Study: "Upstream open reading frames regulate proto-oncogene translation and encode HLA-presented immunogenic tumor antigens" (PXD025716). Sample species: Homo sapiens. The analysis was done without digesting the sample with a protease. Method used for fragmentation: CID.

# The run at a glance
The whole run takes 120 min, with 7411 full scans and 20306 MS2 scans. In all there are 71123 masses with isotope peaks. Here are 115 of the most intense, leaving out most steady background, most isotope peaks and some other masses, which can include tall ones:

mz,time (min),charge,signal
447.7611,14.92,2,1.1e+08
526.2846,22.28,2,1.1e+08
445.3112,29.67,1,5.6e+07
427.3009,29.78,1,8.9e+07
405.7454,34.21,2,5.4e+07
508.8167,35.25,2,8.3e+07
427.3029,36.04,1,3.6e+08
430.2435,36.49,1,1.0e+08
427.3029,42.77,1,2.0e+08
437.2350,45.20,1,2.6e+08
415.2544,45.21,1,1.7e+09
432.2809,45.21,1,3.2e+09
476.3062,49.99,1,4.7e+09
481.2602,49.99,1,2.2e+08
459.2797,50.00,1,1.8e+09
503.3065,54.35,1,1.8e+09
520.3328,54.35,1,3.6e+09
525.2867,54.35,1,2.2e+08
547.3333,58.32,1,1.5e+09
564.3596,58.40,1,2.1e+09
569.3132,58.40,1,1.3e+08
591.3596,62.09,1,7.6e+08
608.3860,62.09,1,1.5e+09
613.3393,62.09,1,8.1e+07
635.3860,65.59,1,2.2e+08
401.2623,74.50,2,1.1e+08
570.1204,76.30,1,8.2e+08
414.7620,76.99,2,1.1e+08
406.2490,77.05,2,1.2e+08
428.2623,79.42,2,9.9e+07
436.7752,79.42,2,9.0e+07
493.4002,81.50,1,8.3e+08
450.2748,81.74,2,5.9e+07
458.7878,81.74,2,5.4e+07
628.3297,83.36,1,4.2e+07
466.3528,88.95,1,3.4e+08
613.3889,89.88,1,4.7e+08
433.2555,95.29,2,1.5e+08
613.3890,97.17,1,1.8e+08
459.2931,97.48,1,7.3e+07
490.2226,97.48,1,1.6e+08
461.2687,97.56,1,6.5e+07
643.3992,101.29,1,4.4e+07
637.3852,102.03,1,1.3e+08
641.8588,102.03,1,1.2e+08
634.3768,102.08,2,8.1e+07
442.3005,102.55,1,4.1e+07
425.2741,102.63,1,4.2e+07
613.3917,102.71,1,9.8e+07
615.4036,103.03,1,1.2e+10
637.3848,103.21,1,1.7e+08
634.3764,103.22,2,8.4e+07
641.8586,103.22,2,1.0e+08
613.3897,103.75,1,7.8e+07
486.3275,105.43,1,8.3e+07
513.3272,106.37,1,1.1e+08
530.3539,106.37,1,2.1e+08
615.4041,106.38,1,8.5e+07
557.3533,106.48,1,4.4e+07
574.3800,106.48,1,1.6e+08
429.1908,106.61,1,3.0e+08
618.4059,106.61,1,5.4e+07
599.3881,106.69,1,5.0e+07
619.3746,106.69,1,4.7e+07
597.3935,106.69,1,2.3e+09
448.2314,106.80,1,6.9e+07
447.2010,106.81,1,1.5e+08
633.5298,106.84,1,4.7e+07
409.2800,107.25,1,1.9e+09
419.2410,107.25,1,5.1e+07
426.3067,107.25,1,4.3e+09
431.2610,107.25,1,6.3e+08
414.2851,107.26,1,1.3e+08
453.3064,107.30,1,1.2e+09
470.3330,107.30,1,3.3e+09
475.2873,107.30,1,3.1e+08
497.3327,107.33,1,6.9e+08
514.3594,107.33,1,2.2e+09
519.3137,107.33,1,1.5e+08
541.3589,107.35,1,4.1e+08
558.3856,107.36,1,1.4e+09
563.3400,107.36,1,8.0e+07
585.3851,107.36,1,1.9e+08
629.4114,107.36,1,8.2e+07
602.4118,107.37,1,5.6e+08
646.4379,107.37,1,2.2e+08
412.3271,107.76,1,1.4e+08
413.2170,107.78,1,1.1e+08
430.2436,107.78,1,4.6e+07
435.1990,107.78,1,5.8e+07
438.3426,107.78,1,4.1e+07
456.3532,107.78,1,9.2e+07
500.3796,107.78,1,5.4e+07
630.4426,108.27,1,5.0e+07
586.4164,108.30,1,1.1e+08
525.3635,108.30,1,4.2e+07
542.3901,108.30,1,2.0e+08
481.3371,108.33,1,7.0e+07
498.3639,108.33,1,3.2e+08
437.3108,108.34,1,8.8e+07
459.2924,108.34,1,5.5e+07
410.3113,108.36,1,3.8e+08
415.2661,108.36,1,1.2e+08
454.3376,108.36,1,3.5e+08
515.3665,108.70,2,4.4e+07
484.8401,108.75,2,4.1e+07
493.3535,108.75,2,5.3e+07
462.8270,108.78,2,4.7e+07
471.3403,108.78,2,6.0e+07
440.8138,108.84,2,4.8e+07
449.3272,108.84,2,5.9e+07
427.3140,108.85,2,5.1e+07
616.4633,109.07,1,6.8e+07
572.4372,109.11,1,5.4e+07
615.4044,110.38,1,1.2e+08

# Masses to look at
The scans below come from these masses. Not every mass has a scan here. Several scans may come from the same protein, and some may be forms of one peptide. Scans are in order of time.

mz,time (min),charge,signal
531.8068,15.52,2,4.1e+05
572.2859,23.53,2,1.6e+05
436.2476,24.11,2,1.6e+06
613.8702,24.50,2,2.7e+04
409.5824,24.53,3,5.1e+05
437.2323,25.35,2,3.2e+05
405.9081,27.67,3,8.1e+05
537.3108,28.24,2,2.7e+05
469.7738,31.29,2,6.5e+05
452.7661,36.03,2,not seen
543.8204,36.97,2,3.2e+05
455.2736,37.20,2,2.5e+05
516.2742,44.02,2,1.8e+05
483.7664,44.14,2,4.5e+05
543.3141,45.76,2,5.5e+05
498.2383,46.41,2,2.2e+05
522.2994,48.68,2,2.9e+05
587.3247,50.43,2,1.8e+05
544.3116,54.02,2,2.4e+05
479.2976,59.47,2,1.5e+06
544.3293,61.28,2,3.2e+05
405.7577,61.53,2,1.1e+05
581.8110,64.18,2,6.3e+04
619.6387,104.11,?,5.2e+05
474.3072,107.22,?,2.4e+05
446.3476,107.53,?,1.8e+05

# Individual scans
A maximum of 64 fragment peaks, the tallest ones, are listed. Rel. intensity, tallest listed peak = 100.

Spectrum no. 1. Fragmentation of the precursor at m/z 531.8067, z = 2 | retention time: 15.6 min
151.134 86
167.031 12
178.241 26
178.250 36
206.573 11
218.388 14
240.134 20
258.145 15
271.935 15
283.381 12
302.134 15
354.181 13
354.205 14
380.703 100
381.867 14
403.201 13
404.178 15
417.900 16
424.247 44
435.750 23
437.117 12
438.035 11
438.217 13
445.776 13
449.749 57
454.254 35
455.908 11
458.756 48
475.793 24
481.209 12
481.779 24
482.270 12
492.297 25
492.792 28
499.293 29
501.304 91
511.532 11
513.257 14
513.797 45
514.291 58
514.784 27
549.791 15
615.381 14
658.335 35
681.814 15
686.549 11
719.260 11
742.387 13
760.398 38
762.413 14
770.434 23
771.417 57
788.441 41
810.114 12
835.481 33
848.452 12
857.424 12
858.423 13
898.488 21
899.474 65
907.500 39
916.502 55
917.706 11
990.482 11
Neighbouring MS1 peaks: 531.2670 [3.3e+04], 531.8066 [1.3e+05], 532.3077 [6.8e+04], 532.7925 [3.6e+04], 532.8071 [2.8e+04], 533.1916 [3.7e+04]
Best candidate: no reliable match

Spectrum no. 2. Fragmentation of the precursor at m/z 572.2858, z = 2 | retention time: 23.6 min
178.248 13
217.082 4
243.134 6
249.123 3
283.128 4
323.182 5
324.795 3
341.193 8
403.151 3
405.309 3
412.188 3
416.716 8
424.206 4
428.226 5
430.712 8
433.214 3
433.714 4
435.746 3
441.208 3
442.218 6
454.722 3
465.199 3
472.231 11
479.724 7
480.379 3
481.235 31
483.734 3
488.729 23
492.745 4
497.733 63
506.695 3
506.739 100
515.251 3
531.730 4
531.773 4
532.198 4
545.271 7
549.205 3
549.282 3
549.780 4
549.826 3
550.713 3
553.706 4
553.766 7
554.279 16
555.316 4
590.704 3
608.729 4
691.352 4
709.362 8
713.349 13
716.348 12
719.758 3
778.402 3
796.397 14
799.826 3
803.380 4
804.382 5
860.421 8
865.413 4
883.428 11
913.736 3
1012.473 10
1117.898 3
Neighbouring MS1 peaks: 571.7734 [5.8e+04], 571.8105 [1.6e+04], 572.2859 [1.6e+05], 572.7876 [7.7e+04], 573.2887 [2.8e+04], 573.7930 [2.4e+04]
Best candidate: SPRSPPSSSEI, near certain
Fragment annotation: 716.35 y7, 803.38 y8, 341.19 b3, 428.23 b4, 709.36 b7, 796.40 b8, 883.43 b9, 442.22 b9^2, 1012.47 b10, 506.74 b10^2, 243.13 y2-H2O, 323.18 b3-H2O, 691.35 b7-H2O, 865.41 b9-H2O, 433.21 b9-H2O^2, 497.73 b10-H2O^2, 217.08 internal SE, 433.71 b9-H2O^2+i

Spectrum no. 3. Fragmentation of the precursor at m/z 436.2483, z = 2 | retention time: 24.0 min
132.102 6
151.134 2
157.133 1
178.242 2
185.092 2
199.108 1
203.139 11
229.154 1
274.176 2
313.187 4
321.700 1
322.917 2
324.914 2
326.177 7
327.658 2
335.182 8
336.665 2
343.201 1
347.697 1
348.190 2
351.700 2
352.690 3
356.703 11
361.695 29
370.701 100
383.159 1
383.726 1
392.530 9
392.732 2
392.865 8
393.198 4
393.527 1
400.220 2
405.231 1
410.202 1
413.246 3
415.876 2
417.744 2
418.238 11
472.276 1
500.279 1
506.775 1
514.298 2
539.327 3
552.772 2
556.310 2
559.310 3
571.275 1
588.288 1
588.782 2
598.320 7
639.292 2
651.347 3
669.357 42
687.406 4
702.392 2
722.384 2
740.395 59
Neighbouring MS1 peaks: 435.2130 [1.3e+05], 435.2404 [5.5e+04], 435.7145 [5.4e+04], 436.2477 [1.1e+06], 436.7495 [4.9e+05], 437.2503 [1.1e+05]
Best candidate: SPKSPTAAL, near certain
Fragment annotation: 132.10 y1, 203.14 y2, 274.18 y3, 472.28 y5, 559.31 y6, 687.41 y7, 392.73 y8^2, 185.09 b2, 313.19 b3, 400.22 b4, 598.32 b6, 669.36 b7, 335.18 b7^2, 740.40 b8, 370.70 b8^2, 383.73 y8-H2O^2, 651.35 b7-H2O, 326.18 b7-H2O^2, 722.38 b8-H2O, 361.70 b8-H2O^2, 199.11 internal PT

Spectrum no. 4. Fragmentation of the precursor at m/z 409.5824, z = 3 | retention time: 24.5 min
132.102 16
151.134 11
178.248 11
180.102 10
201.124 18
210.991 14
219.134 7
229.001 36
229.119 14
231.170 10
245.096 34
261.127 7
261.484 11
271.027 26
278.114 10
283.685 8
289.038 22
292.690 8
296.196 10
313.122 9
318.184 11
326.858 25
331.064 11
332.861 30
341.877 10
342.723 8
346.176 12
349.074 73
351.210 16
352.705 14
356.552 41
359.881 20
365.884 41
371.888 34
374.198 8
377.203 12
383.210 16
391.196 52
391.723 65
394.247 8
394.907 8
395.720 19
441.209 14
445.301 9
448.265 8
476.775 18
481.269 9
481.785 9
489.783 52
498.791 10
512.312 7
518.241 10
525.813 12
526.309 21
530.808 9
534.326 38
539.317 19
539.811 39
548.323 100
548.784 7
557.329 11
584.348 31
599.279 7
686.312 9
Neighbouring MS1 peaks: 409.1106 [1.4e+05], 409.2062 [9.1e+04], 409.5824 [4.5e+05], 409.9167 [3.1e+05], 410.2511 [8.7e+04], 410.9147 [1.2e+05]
Best candidate: RPRRTDLTVL, near certain
Fragment annotation: 132.10 y1, 231.17 y2, 445.30 y4, 283.69 b4^2, 391.72 b6^2, 448.27 b7^2, 498.79 b8^2, 548.32 b9^2, 383.21 b6-NH3^2, 489.78 b8-H2O^2, 539.32 b9-H2O^2, 539.81 b9-NH3^2

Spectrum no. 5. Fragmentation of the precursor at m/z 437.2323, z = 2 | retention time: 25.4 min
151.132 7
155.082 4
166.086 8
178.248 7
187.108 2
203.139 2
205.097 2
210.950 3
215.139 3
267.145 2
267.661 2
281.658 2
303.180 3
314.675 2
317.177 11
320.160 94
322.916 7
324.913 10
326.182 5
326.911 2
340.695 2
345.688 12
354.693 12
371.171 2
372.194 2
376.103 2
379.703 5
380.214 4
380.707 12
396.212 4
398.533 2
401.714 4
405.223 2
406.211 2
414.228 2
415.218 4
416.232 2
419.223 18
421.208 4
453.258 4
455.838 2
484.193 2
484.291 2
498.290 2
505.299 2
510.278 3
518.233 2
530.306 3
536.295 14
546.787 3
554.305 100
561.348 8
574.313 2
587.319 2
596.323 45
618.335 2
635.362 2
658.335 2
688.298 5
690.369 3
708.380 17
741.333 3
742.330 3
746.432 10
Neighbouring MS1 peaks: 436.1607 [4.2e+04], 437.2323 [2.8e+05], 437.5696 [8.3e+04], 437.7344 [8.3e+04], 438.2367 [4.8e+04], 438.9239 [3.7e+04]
Best candidate: APRAGTPGF, near certain
Fragment annotation: 166.09 y1, 320.16 y3, 421.21 y4, 401.71 y8^2, 453.26 b5, 554.31 b6, 326.18 b7^2, 708.38 b8, 354.69 b8^2, 205.10 y2-H2O, 536.30 b6-H2O, 317.18 b7-H2O^2, 690.37 b8-H2O, 345.69 b8-H2O^2, 155.08 internal PG

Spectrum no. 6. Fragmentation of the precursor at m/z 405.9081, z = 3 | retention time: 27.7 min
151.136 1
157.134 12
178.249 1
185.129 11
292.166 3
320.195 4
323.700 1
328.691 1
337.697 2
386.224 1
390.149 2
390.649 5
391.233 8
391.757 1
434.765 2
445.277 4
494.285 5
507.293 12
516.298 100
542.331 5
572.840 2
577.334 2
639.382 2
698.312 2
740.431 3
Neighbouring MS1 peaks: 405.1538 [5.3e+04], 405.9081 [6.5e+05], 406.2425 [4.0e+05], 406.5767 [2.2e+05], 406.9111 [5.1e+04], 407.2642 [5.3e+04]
Best candidate: AIYKTPPGIQK, near certain
Fragment annotation: 445.28 y4, 542.33 y5, 639.38 y6, 320.20 y6^2, 740.43 y7, 434.77 y8^2, 516.30 y9^2, 572.84 y10^2, 185.13 b2, 577.33 b5, 337.70 b6^2, 386.22 b7^2, 507.29 y9-H2O^2, 328.69 b6-H2O^2, 157.13 a2, 292.17 internal YK

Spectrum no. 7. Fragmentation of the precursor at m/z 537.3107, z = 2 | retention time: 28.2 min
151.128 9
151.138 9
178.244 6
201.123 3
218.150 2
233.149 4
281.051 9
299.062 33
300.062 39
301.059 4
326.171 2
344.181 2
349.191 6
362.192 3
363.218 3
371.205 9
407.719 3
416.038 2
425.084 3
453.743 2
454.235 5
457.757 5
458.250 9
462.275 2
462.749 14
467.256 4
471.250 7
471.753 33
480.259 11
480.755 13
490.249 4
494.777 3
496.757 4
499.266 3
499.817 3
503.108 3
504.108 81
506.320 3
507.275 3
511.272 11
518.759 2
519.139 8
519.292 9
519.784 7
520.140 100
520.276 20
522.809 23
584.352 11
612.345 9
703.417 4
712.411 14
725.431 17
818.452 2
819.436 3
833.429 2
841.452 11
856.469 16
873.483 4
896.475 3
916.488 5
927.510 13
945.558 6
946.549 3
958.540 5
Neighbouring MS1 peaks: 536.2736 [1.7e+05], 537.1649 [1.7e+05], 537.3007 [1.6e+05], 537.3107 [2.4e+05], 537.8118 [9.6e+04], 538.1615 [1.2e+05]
Best candidate: RVDQIIMAK, very likely
Fragment annotation: 218.15 y2, 349.19 y3, 462.28 y4, 703.42 y6, 818.45 y7, 371.21 b3, 499.27 b4, 612.35 b5, 725.43 b6, 363.22 b6^2, 856.47 b7, 927.51 b8, 201.12 y2-NH3, 584.35 a5

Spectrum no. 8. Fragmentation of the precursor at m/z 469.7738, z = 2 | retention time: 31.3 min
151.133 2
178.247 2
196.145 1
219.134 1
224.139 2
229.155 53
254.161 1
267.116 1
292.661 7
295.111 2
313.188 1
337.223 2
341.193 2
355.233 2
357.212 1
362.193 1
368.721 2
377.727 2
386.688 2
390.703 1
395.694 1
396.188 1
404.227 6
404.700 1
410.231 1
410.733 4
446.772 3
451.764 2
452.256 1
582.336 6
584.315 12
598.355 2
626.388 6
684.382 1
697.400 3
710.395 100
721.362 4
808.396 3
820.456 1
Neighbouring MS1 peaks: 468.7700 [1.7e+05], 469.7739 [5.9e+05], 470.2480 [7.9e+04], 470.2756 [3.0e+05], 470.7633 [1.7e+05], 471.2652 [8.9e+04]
Best candidate: SPRAGLQPL, near certain
Fragment annotation: 229.16 y2, 357.21 y3, 598.36 y6, 341.19 b3, 582.34 b6, 710.40 b7, 404.23 b8^2, 254.16 internal PR

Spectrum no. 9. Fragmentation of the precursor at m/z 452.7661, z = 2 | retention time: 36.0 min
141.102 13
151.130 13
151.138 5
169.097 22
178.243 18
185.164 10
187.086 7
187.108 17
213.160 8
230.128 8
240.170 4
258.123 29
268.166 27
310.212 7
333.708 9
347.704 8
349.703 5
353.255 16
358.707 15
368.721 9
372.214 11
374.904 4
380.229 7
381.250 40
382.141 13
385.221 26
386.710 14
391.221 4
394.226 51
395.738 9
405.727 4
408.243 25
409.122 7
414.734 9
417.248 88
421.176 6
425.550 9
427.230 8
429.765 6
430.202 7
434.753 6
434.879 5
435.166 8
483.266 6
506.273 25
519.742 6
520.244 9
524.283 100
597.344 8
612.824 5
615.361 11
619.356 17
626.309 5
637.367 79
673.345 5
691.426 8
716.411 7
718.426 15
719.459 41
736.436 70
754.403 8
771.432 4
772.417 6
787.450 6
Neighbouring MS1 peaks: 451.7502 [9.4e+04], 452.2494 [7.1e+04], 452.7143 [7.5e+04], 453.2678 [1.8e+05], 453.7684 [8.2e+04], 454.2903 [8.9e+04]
Best candidate: APVLPHTAV, near certain
Fragment annotation: 427.23 y4, 524.28 y5, 637.37 y6, 736.44 y7, 368.72 y7^2, 417.25 y8^2, 169.10 b2, 268.17 b3, 381.25 b4, 615.36 b6, 716.41 b7, 358.71 b7^2, 787.45 b8, 394.23 b8^2, 506.27 y5-H2O, 619.36 y6-H2O, 718.43 y7-H2O, 408.24 y8-H2O^2, 349.70 b7-H2O^2, 385.22 b8-H2O^2, 141.10 a2, 240.17 a3, 353.26 a4, 185.16 internal VL-CO, 213.16 internal VL, 310.21 internal PVL

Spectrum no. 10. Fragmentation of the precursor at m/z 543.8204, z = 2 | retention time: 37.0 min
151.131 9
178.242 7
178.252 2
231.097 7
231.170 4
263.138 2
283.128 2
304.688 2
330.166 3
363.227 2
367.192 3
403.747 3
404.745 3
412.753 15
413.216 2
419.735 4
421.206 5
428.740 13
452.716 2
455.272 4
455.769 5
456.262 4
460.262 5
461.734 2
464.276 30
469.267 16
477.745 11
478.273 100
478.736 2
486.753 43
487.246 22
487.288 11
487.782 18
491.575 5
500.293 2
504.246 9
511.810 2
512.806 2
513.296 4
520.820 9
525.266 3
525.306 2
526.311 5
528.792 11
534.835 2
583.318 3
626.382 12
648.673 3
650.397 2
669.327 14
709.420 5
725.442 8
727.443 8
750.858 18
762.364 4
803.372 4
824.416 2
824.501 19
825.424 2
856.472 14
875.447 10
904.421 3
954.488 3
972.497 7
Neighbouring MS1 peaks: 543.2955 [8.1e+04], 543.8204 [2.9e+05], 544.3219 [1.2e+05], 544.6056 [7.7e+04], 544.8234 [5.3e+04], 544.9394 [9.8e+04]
Best candidate: MPRKITEVL, near certain
Fragment annotation: 231.17 y2, 513.30 b4, 626.38 b5, 856.47 b7, 428.74 b7^2, 478.27 b8^2, 367.19 b3-H2O, 304.69 b5-H2O^2, 709.42 b6-H2O, 419.74 b7-H2O^2, 469.27 b8-H2O^2, 330.17 internal TEV

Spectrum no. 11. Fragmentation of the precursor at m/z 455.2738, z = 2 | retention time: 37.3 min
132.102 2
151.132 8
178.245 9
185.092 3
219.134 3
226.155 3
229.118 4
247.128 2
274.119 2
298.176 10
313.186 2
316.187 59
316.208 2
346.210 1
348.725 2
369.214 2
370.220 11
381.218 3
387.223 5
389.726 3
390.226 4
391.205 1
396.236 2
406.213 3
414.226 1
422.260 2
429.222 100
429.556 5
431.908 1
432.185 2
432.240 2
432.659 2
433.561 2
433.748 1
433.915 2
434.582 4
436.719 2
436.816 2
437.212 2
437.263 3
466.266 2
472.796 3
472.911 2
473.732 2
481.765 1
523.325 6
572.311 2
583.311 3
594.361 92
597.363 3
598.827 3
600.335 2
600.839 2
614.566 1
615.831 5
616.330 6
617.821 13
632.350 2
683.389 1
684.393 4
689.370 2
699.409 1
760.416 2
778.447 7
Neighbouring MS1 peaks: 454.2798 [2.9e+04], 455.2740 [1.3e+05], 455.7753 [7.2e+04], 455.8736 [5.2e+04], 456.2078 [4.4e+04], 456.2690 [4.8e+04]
Best candidate: KPSPLAPSL, near certain
Fragment annotation: 132.10 y1, 219.13 y2, 316.19 y3, 387.22 y4, 597.36 y6, 684.39 y7, 226.16 b2, 313.19 b3, 523.33 b5, 594.36 b6, 346.21 b7^2, 778.45 b8, 389.73 b8^2, 298.18 y3-H2O, 369.21 y4-H2O, 381.22 b8-NH3^2, 185.09 internal PS, 466.27 internal PSPLA

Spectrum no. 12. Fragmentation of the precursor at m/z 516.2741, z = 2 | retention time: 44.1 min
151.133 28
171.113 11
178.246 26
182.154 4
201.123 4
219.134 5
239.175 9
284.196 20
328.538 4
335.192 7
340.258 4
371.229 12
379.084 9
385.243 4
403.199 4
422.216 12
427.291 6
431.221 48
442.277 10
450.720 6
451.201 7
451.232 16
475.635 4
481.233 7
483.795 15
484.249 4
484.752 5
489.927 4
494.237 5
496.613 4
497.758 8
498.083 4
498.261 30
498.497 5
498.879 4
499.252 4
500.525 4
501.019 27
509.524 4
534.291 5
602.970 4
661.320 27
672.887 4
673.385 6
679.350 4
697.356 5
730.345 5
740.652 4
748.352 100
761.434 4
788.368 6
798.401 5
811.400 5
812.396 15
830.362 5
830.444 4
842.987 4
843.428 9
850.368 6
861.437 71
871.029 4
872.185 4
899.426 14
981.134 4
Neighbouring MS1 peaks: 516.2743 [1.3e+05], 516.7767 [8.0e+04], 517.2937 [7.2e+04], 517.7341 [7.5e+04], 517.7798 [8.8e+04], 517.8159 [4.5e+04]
Best candidate: GLLSYYTSK, near certain
Fragment annotation: 335.19 y3, 498.26 y4, 661.32 y5, 748.35 y6, 861.44 y7, 431.22 y7^2, 171.11 b2, 284.20 b3, 371.23 b4, 534.29 b5, 697.36 b6, 798.40 b7, 481.23 y4-NH3, 730.35 y6-H2O, 843.43 y7-H2O, 422.22 y7-H2O^2, 679.35 b6-H2O, 201.12 internal LS

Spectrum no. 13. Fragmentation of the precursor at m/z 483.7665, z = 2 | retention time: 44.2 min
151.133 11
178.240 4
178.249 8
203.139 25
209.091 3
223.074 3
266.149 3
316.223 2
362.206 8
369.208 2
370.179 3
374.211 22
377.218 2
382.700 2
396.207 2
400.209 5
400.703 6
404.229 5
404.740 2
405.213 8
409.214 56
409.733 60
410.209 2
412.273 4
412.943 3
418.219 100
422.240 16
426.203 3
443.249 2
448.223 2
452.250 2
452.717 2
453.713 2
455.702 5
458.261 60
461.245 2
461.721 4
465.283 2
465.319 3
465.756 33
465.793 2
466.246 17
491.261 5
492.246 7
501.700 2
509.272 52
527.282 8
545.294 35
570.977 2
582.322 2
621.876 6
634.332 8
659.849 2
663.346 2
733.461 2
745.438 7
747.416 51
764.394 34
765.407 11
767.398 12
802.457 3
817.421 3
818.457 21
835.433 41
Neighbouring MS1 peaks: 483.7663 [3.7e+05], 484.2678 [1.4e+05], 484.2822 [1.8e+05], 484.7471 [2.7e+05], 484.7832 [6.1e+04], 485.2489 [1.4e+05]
Best candidate: QPPVSPGTAL, near certain
Fragment annotation: 203.14 y2, 458.26 y5, 545.29 y6, 422.24 b4, 509.27 b5, 663.35 b7, 764.39 b8, 835.43 b9, 527.28 y6-H2O, 209.09 b2-NH3, 404.23 b4-H2O, 405.21 b4-NH3, 491.26 b5-H2O, 492.25 b5-NH3, 817.42 b9-H2O

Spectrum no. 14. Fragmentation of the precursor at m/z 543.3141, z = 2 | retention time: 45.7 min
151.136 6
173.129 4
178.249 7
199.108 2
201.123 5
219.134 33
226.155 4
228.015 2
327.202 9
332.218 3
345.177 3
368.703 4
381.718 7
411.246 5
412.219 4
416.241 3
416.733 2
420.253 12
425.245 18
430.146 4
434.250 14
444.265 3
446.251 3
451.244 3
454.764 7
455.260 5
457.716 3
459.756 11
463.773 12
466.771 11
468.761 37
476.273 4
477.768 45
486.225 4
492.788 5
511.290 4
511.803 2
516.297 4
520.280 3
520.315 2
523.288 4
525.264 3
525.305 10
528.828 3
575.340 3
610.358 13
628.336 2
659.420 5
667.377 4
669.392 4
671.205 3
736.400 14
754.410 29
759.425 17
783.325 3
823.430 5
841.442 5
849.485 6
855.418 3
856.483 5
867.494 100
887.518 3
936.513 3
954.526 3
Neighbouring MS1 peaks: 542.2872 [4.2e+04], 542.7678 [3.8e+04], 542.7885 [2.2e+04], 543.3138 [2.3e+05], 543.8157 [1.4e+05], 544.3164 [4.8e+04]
Best candidate: TPKPSVGSISL, near certain
Fragment annotation: 219.13 y2, 332.22 y3, 476.27 y5, 575.34 y6, 759.43 y8, 887.52 y9, 444.27 y9^2, 492.79 y10^2, 199.11 b2, 327.20 b3, 511.29 b5, 610.36 b6, 667.38 b7, 754.41 b8, 867.49 b9, 434.25 b9^2, 954.53 b10, 477.77 b10^2, 201.12 y2-H2O, 736.40 b8-H2O, 368.70 b8-H2O^2, 849.49 b9-H2O, 425.25 b9-H2O^2, 936.51 b10-H2O, 468.76 b10-H2O^2, 226.16 internal PK, 345.18 internal GSIS

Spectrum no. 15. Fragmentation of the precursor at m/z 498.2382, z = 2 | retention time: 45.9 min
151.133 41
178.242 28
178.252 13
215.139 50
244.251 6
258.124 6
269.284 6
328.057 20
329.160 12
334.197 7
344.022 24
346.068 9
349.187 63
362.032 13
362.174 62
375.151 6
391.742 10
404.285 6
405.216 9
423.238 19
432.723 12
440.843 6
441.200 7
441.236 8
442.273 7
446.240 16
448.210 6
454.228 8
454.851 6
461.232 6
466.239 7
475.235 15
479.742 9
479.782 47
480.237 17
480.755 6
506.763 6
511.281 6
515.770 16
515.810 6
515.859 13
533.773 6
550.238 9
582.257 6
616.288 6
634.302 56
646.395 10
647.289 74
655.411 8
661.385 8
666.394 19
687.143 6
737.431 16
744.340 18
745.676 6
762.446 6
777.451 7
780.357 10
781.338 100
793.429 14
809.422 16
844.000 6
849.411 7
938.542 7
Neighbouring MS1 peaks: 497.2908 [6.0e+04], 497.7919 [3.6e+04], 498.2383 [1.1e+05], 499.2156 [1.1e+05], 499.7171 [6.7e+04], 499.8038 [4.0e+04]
Best candidate: GPPPPGMM(ox)PV, near certain
Fragment annotation: 215.14 y2, 362.17 y3, 550.24 y5, 647.29 y6, 744.34 y7, 349.19 b4, 446.24 b5, 634.30 b7, 781.34 b8, 616.29 b7-H2O, 466.24 precursor-CH4SO^2

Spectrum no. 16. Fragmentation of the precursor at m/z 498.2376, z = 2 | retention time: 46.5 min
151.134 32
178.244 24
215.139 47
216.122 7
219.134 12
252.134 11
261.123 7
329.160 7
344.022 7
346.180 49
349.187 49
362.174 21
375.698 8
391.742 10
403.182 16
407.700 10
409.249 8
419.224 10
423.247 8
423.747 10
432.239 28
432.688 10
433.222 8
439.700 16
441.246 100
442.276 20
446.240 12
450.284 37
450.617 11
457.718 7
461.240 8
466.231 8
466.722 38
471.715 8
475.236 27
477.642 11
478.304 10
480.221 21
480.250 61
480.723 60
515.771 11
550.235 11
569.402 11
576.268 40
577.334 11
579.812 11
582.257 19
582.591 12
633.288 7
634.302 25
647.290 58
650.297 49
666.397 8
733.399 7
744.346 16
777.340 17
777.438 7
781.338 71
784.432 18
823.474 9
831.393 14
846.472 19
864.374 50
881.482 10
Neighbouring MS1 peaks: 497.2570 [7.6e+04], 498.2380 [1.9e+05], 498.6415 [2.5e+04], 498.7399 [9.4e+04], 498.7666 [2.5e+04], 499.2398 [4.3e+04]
The same precursor as scan 15. Shared peaks include scan 15's b5, b7, b8, y2, y3, y5, y6 and y7.
Best candidate: GPPPPGMM(ox)PV, likely; alternatively GPPPPGM(ox)MPV, long shot
These differ only in where the modification sits.
Fragment annotation for the first candidate: 215.14 y2, 362.17 y3, 550.24 y5, 647.29 y6, 744.35 y7, 252.13 b3, 349.19 b4, 446.24 b5, 634.30 b7, 781.34 b8

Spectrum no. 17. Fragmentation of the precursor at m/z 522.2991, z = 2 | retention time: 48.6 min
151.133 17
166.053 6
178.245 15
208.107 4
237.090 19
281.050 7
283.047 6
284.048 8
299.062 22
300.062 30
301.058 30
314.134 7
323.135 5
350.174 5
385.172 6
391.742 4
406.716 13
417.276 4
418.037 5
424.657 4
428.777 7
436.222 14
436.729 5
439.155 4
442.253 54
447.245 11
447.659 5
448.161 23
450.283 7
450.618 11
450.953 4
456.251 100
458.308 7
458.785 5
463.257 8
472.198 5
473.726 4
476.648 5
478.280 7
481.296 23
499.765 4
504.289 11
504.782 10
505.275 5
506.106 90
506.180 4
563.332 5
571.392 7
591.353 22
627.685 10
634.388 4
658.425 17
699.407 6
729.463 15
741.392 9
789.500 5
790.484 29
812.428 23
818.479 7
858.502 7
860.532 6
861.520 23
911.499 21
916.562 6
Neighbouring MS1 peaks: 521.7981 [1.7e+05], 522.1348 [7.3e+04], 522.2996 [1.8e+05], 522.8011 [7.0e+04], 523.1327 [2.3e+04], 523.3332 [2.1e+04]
Best candidate: QPNLKLLAM(ox), near certain
Fragment annotation: 166.05 y1, 237.09 y2, 350.17 y3, 463.26 y4, 591.35 y5, 818.48 y7, 208.11 b2-H2O, 323.14 b3-NH3, 436.22 b4-NH3, 563.33 b5-H2O, 789.50 b7-H2O, 790.48 b7-NH3, 860.53 b8-H2O, 861.52 b8-NH3
Likely also present: SPEASLRAVL [z=2] - 314.13 b3, 385.17 b4, 458.31 y4, 571.39 y5, 658.43 y6, 729.46 y7, 741.39 b7, 812.43 b8, 858.50 y8, 911.50 b9

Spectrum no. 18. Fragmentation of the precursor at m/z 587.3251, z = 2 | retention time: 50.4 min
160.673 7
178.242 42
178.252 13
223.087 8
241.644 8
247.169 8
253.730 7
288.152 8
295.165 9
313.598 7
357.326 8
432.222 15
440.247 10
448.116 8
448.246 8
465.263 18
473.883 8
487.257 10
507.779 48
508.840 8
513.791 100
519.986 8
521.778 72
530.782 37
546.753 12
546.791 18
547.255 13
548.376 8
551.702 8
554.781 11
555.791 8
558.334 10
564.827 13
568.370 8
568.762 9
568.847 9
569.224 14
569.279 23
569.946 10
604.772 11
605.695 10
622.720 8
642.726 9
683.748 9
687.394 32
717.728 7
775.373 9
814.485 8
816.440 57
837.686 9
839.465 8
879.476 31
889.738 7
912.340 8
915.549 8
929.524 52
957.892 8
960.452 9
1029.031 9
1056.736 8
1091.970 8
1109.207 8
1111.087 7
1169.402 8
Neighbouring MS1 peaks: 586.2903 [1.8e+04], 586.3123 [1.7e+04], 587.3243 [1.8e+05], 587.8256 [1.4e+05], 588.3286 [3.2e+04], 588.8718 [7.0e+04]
Best candidate: FPIEVRHYL, near certain
Fragment annotation: 295.17 y2, 432.22 y3, 687.39 y5, 816.44 y6, 929.52 y7, 465.26 y7^2, 513.79 y8^2, 487.26 b4, 879.48 b7, 440.25 b7^2, 521.78 b8^2

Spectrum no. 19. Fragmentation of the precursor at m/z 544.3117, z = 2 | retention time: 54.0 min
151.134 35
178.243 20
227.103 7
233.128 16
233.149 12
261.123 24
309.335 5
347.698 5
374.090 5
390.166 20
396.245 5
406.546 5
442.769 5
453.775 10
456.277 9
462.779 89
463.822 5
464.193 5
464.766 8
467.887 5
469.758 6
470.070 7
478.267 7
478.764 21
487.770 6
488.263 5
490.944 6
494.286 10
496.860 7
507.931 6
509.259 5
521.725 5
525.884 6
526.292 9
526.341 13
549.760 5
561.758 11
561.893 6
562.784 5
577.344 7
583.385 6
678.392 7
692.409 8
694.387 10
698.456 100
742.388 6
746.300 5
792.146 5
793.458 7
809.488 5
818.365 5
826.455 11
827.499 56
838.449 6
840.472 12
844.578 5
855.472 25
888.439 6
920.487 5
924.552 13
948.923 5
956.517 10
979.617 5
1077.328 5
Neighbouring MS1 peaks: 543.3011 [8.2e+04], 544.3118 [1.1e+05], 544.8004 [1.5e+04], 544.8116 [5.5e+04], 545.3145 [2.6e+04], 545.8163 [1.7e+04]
Best candidate: YPEPRVLTL, near certain
Fragment annotation: 233.15 y2, 698.46 y6, 827.50 y7, 924.55 y8, 462.78 y8^2, 261.12 b2, 390.17 b3, 742.39 b6, 855.47 b7, 956.52 b8, 478.76 b8^2, 809.49 y7-H2O, 453.78 y8-H2O^2, 838.45 b7-NH3, 469.76 b8-H2O^2, 233.13 a2, 227.10 internal PE, 692.41 internal PEPRVL

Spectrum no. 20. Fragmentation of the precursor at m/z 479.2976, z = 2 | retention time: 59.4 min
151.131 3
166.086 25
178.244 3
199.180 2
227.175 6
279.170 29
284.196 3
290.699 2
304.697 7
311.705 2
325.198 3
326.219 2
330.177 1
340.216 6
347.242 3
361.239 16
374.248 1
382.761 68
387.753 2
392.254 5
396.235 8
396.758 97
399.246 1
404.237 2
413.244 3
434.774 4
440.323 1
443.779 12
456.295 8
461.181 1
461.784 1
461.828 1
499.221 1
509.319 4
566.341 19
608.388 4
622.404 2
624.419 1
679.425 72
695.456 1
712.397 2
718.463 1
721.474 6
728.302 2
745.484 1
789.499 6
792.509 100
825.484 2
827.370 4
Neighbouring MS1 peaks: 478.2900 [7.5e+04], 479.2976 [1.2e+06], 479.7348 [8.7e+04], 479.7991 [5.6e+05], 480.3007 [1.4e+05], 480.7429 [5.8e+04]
Best candidate: APARGLLLF, near certain
Fragment annotation: 166.09 y1, 279.17 y2, 392.25 y3, 718.46 y6, 789.50 y7, 443.78 y8^2, 396.24 b4, 566.34 b6, 679.43 b7, 340.22 b7^2, 792.51 b8, 396.76 b8^2, 387.75 b8-H2O^2, 199.18 internal LL-CO, 227.18 internal LL, 284.20 internal GLL, 325.20 internal PAR, 608.39 internal PARGLL

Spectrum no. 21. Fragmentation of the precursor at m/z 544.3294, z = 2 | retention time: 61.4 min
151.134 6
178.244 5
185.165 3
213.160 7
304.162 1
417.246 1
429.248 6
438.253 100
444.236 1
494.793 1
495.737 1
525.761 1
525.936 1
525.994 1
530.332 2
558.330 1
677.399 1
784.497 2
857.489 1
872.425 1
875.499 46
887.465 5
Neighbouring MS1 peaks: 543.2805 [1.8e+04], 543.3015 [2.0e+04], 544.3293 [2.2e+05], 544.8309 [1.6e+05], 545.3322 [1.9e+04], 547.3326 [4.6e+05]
Best candidate: VLPTFILER, near certain
Fragment annotation: 304.16 y2, 417.25 y3, 530.33 y4, 677.40 y5, 875.50 y7, 438.25 y7^2, 494.79 y8^2, 213.16 b2, 558.33 b5, 784.50 b7, 857.49 y7-H2O, 429.25 y7-H2O^2, 185.17 a2

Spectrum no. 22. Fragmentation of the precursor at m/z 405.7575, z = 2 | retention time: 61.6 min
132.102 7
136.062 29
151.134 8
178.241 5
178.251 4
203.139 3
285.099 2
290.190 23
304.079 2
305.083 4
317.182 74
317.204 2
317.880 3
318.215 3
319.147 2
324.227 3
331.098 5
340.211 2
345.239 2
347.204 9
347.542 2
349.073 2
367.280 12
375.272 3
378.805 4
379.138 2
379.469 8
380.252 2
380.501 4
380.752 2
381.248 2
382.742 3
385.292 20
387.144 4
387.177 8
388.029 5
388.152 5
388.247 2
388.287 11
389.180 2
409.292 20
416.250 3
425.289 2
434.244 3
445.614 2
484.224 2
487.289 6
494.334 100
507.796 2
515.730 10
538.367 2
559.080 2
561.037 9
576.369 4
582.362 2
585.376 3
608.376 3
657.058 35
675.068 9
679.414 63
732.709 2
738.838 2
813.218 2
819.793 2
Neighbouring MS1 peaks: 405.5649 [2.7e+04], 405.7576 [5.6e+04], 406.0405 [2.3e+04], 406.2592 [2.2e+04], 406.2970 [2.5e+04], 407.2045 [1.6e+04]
Best candidate: IPIAVGGAL, very likely
Fragment annotation: 132.10 y1, 203.14 y2, 317.18 y4, 416.25 y5, 487.29 y6, 324.23 b3, 494.33 b5, 608.38 b7, 679.41 b8, 381.25 internal PIAV

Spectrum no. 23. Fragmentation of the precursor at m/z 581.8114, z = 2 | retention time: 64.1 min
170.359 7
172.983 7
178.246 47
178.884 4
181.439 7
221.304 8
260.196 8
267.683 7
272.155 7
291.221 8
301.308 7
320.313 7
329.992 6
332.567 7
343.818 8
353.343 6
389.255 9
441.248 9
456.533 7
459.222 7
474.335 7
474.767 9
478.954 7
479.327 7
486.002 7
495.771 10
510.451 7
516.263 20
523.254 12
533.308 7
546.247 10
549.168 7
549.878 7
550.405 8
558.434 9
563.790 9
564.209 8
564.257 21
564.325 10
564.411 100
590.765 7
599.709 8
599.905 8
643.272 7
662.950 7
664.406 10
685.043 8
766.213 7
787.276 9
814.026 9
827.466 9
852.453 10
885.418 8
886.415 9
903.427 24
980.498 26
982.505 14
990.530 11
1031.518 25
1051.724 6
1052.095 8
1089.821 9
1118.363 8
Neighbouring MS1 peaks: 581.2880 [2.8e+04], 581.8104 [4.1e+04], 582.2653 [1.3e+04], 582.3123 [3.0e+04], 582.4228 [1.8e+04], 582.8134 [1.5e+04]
Best candidate: ATYYGSLFKL, near certain
Fragment annotation: 260.20 y2, 664.41 y6, 827.47 y7, 990.53 y8, 495.77 y8^2, 643.27 b6, 903.43 b8, 1031.52 b9, 516.26 b9^2, 389.26 y3-H2O, 885.42 b8-H2O, 886.42 b8-H2O+i

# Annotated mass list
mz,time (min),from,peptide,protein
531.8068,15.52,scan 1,unlabelled,-
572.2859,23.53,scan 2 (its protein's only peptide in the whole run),SPRSPPSSSEI,MCRIP1 (rests on one peptide)
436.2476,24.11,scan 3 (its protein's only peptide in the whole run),SPKSPTAAL,CEP55 (rests on one peptide)
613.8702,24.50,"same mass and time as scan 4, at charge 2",RPRRTDLTVL,POLR2E
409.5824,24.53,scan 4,RPRRTDLTVL,POLR2E
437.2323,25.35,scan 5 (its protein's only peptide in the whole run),APRAGTPGF,CDC7 (rests on one peptide)
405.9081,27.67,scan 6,AIYKTPPGIQK,BCOR
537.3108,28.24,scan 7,RVDQIIMAK,CCT8
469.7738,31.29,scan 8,SPRAGLQPL,FAM117A
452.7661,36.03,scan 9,APVLPHTAV,KDM2B (or a close relative)
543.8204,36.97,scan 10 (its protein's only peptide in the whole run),MPRKITEVL,GTPBP2 (rests on one peptide)
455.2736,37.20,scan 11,KPSPLAPSL,KDM5D
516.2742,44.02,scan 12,GLLSYYTSK,OSBPL9
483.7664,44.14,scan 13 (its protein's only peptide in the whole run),QPPVSPGTAL,HMGA1 (rests on one peptide)
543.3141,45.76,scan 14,TPKPSVGSISL,NCOR1
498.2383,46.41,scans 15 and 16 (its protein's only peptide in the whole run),GPPPPGMM(ox)PV,SNRPC (rests on one peptide)
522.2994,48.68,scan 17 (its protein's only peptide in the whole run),QPNLKLLAM(ox),CRNKL1 (rests on one peptide)
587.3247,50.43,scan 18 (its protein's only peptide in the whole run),FPIEVRHYL,STAT5A (or a close relative) (rests on one peptide)
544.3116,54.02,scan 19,YPEPRVLTL,VPS13B
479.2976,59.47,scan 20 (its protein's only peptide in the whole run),APARGLLLF,SPAST (rests on one peptide)
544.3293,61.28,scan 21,VLPTFILER,OSBPL9
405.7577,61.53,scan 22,IPIAVGGAL,LAMP1
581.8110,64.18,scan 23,ATYYGSLFKL,RIOX2
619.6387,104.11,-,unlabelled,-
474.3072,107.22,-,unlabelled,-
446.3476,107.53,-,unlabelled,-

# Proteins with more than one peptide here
- Scans 12 and 21: 2 peptides of Oxysterol-binding protein-related protein 9 (OSBPL9, Q96SU4). These scans cover residues 31-39 and 392-400 of its 736 residues.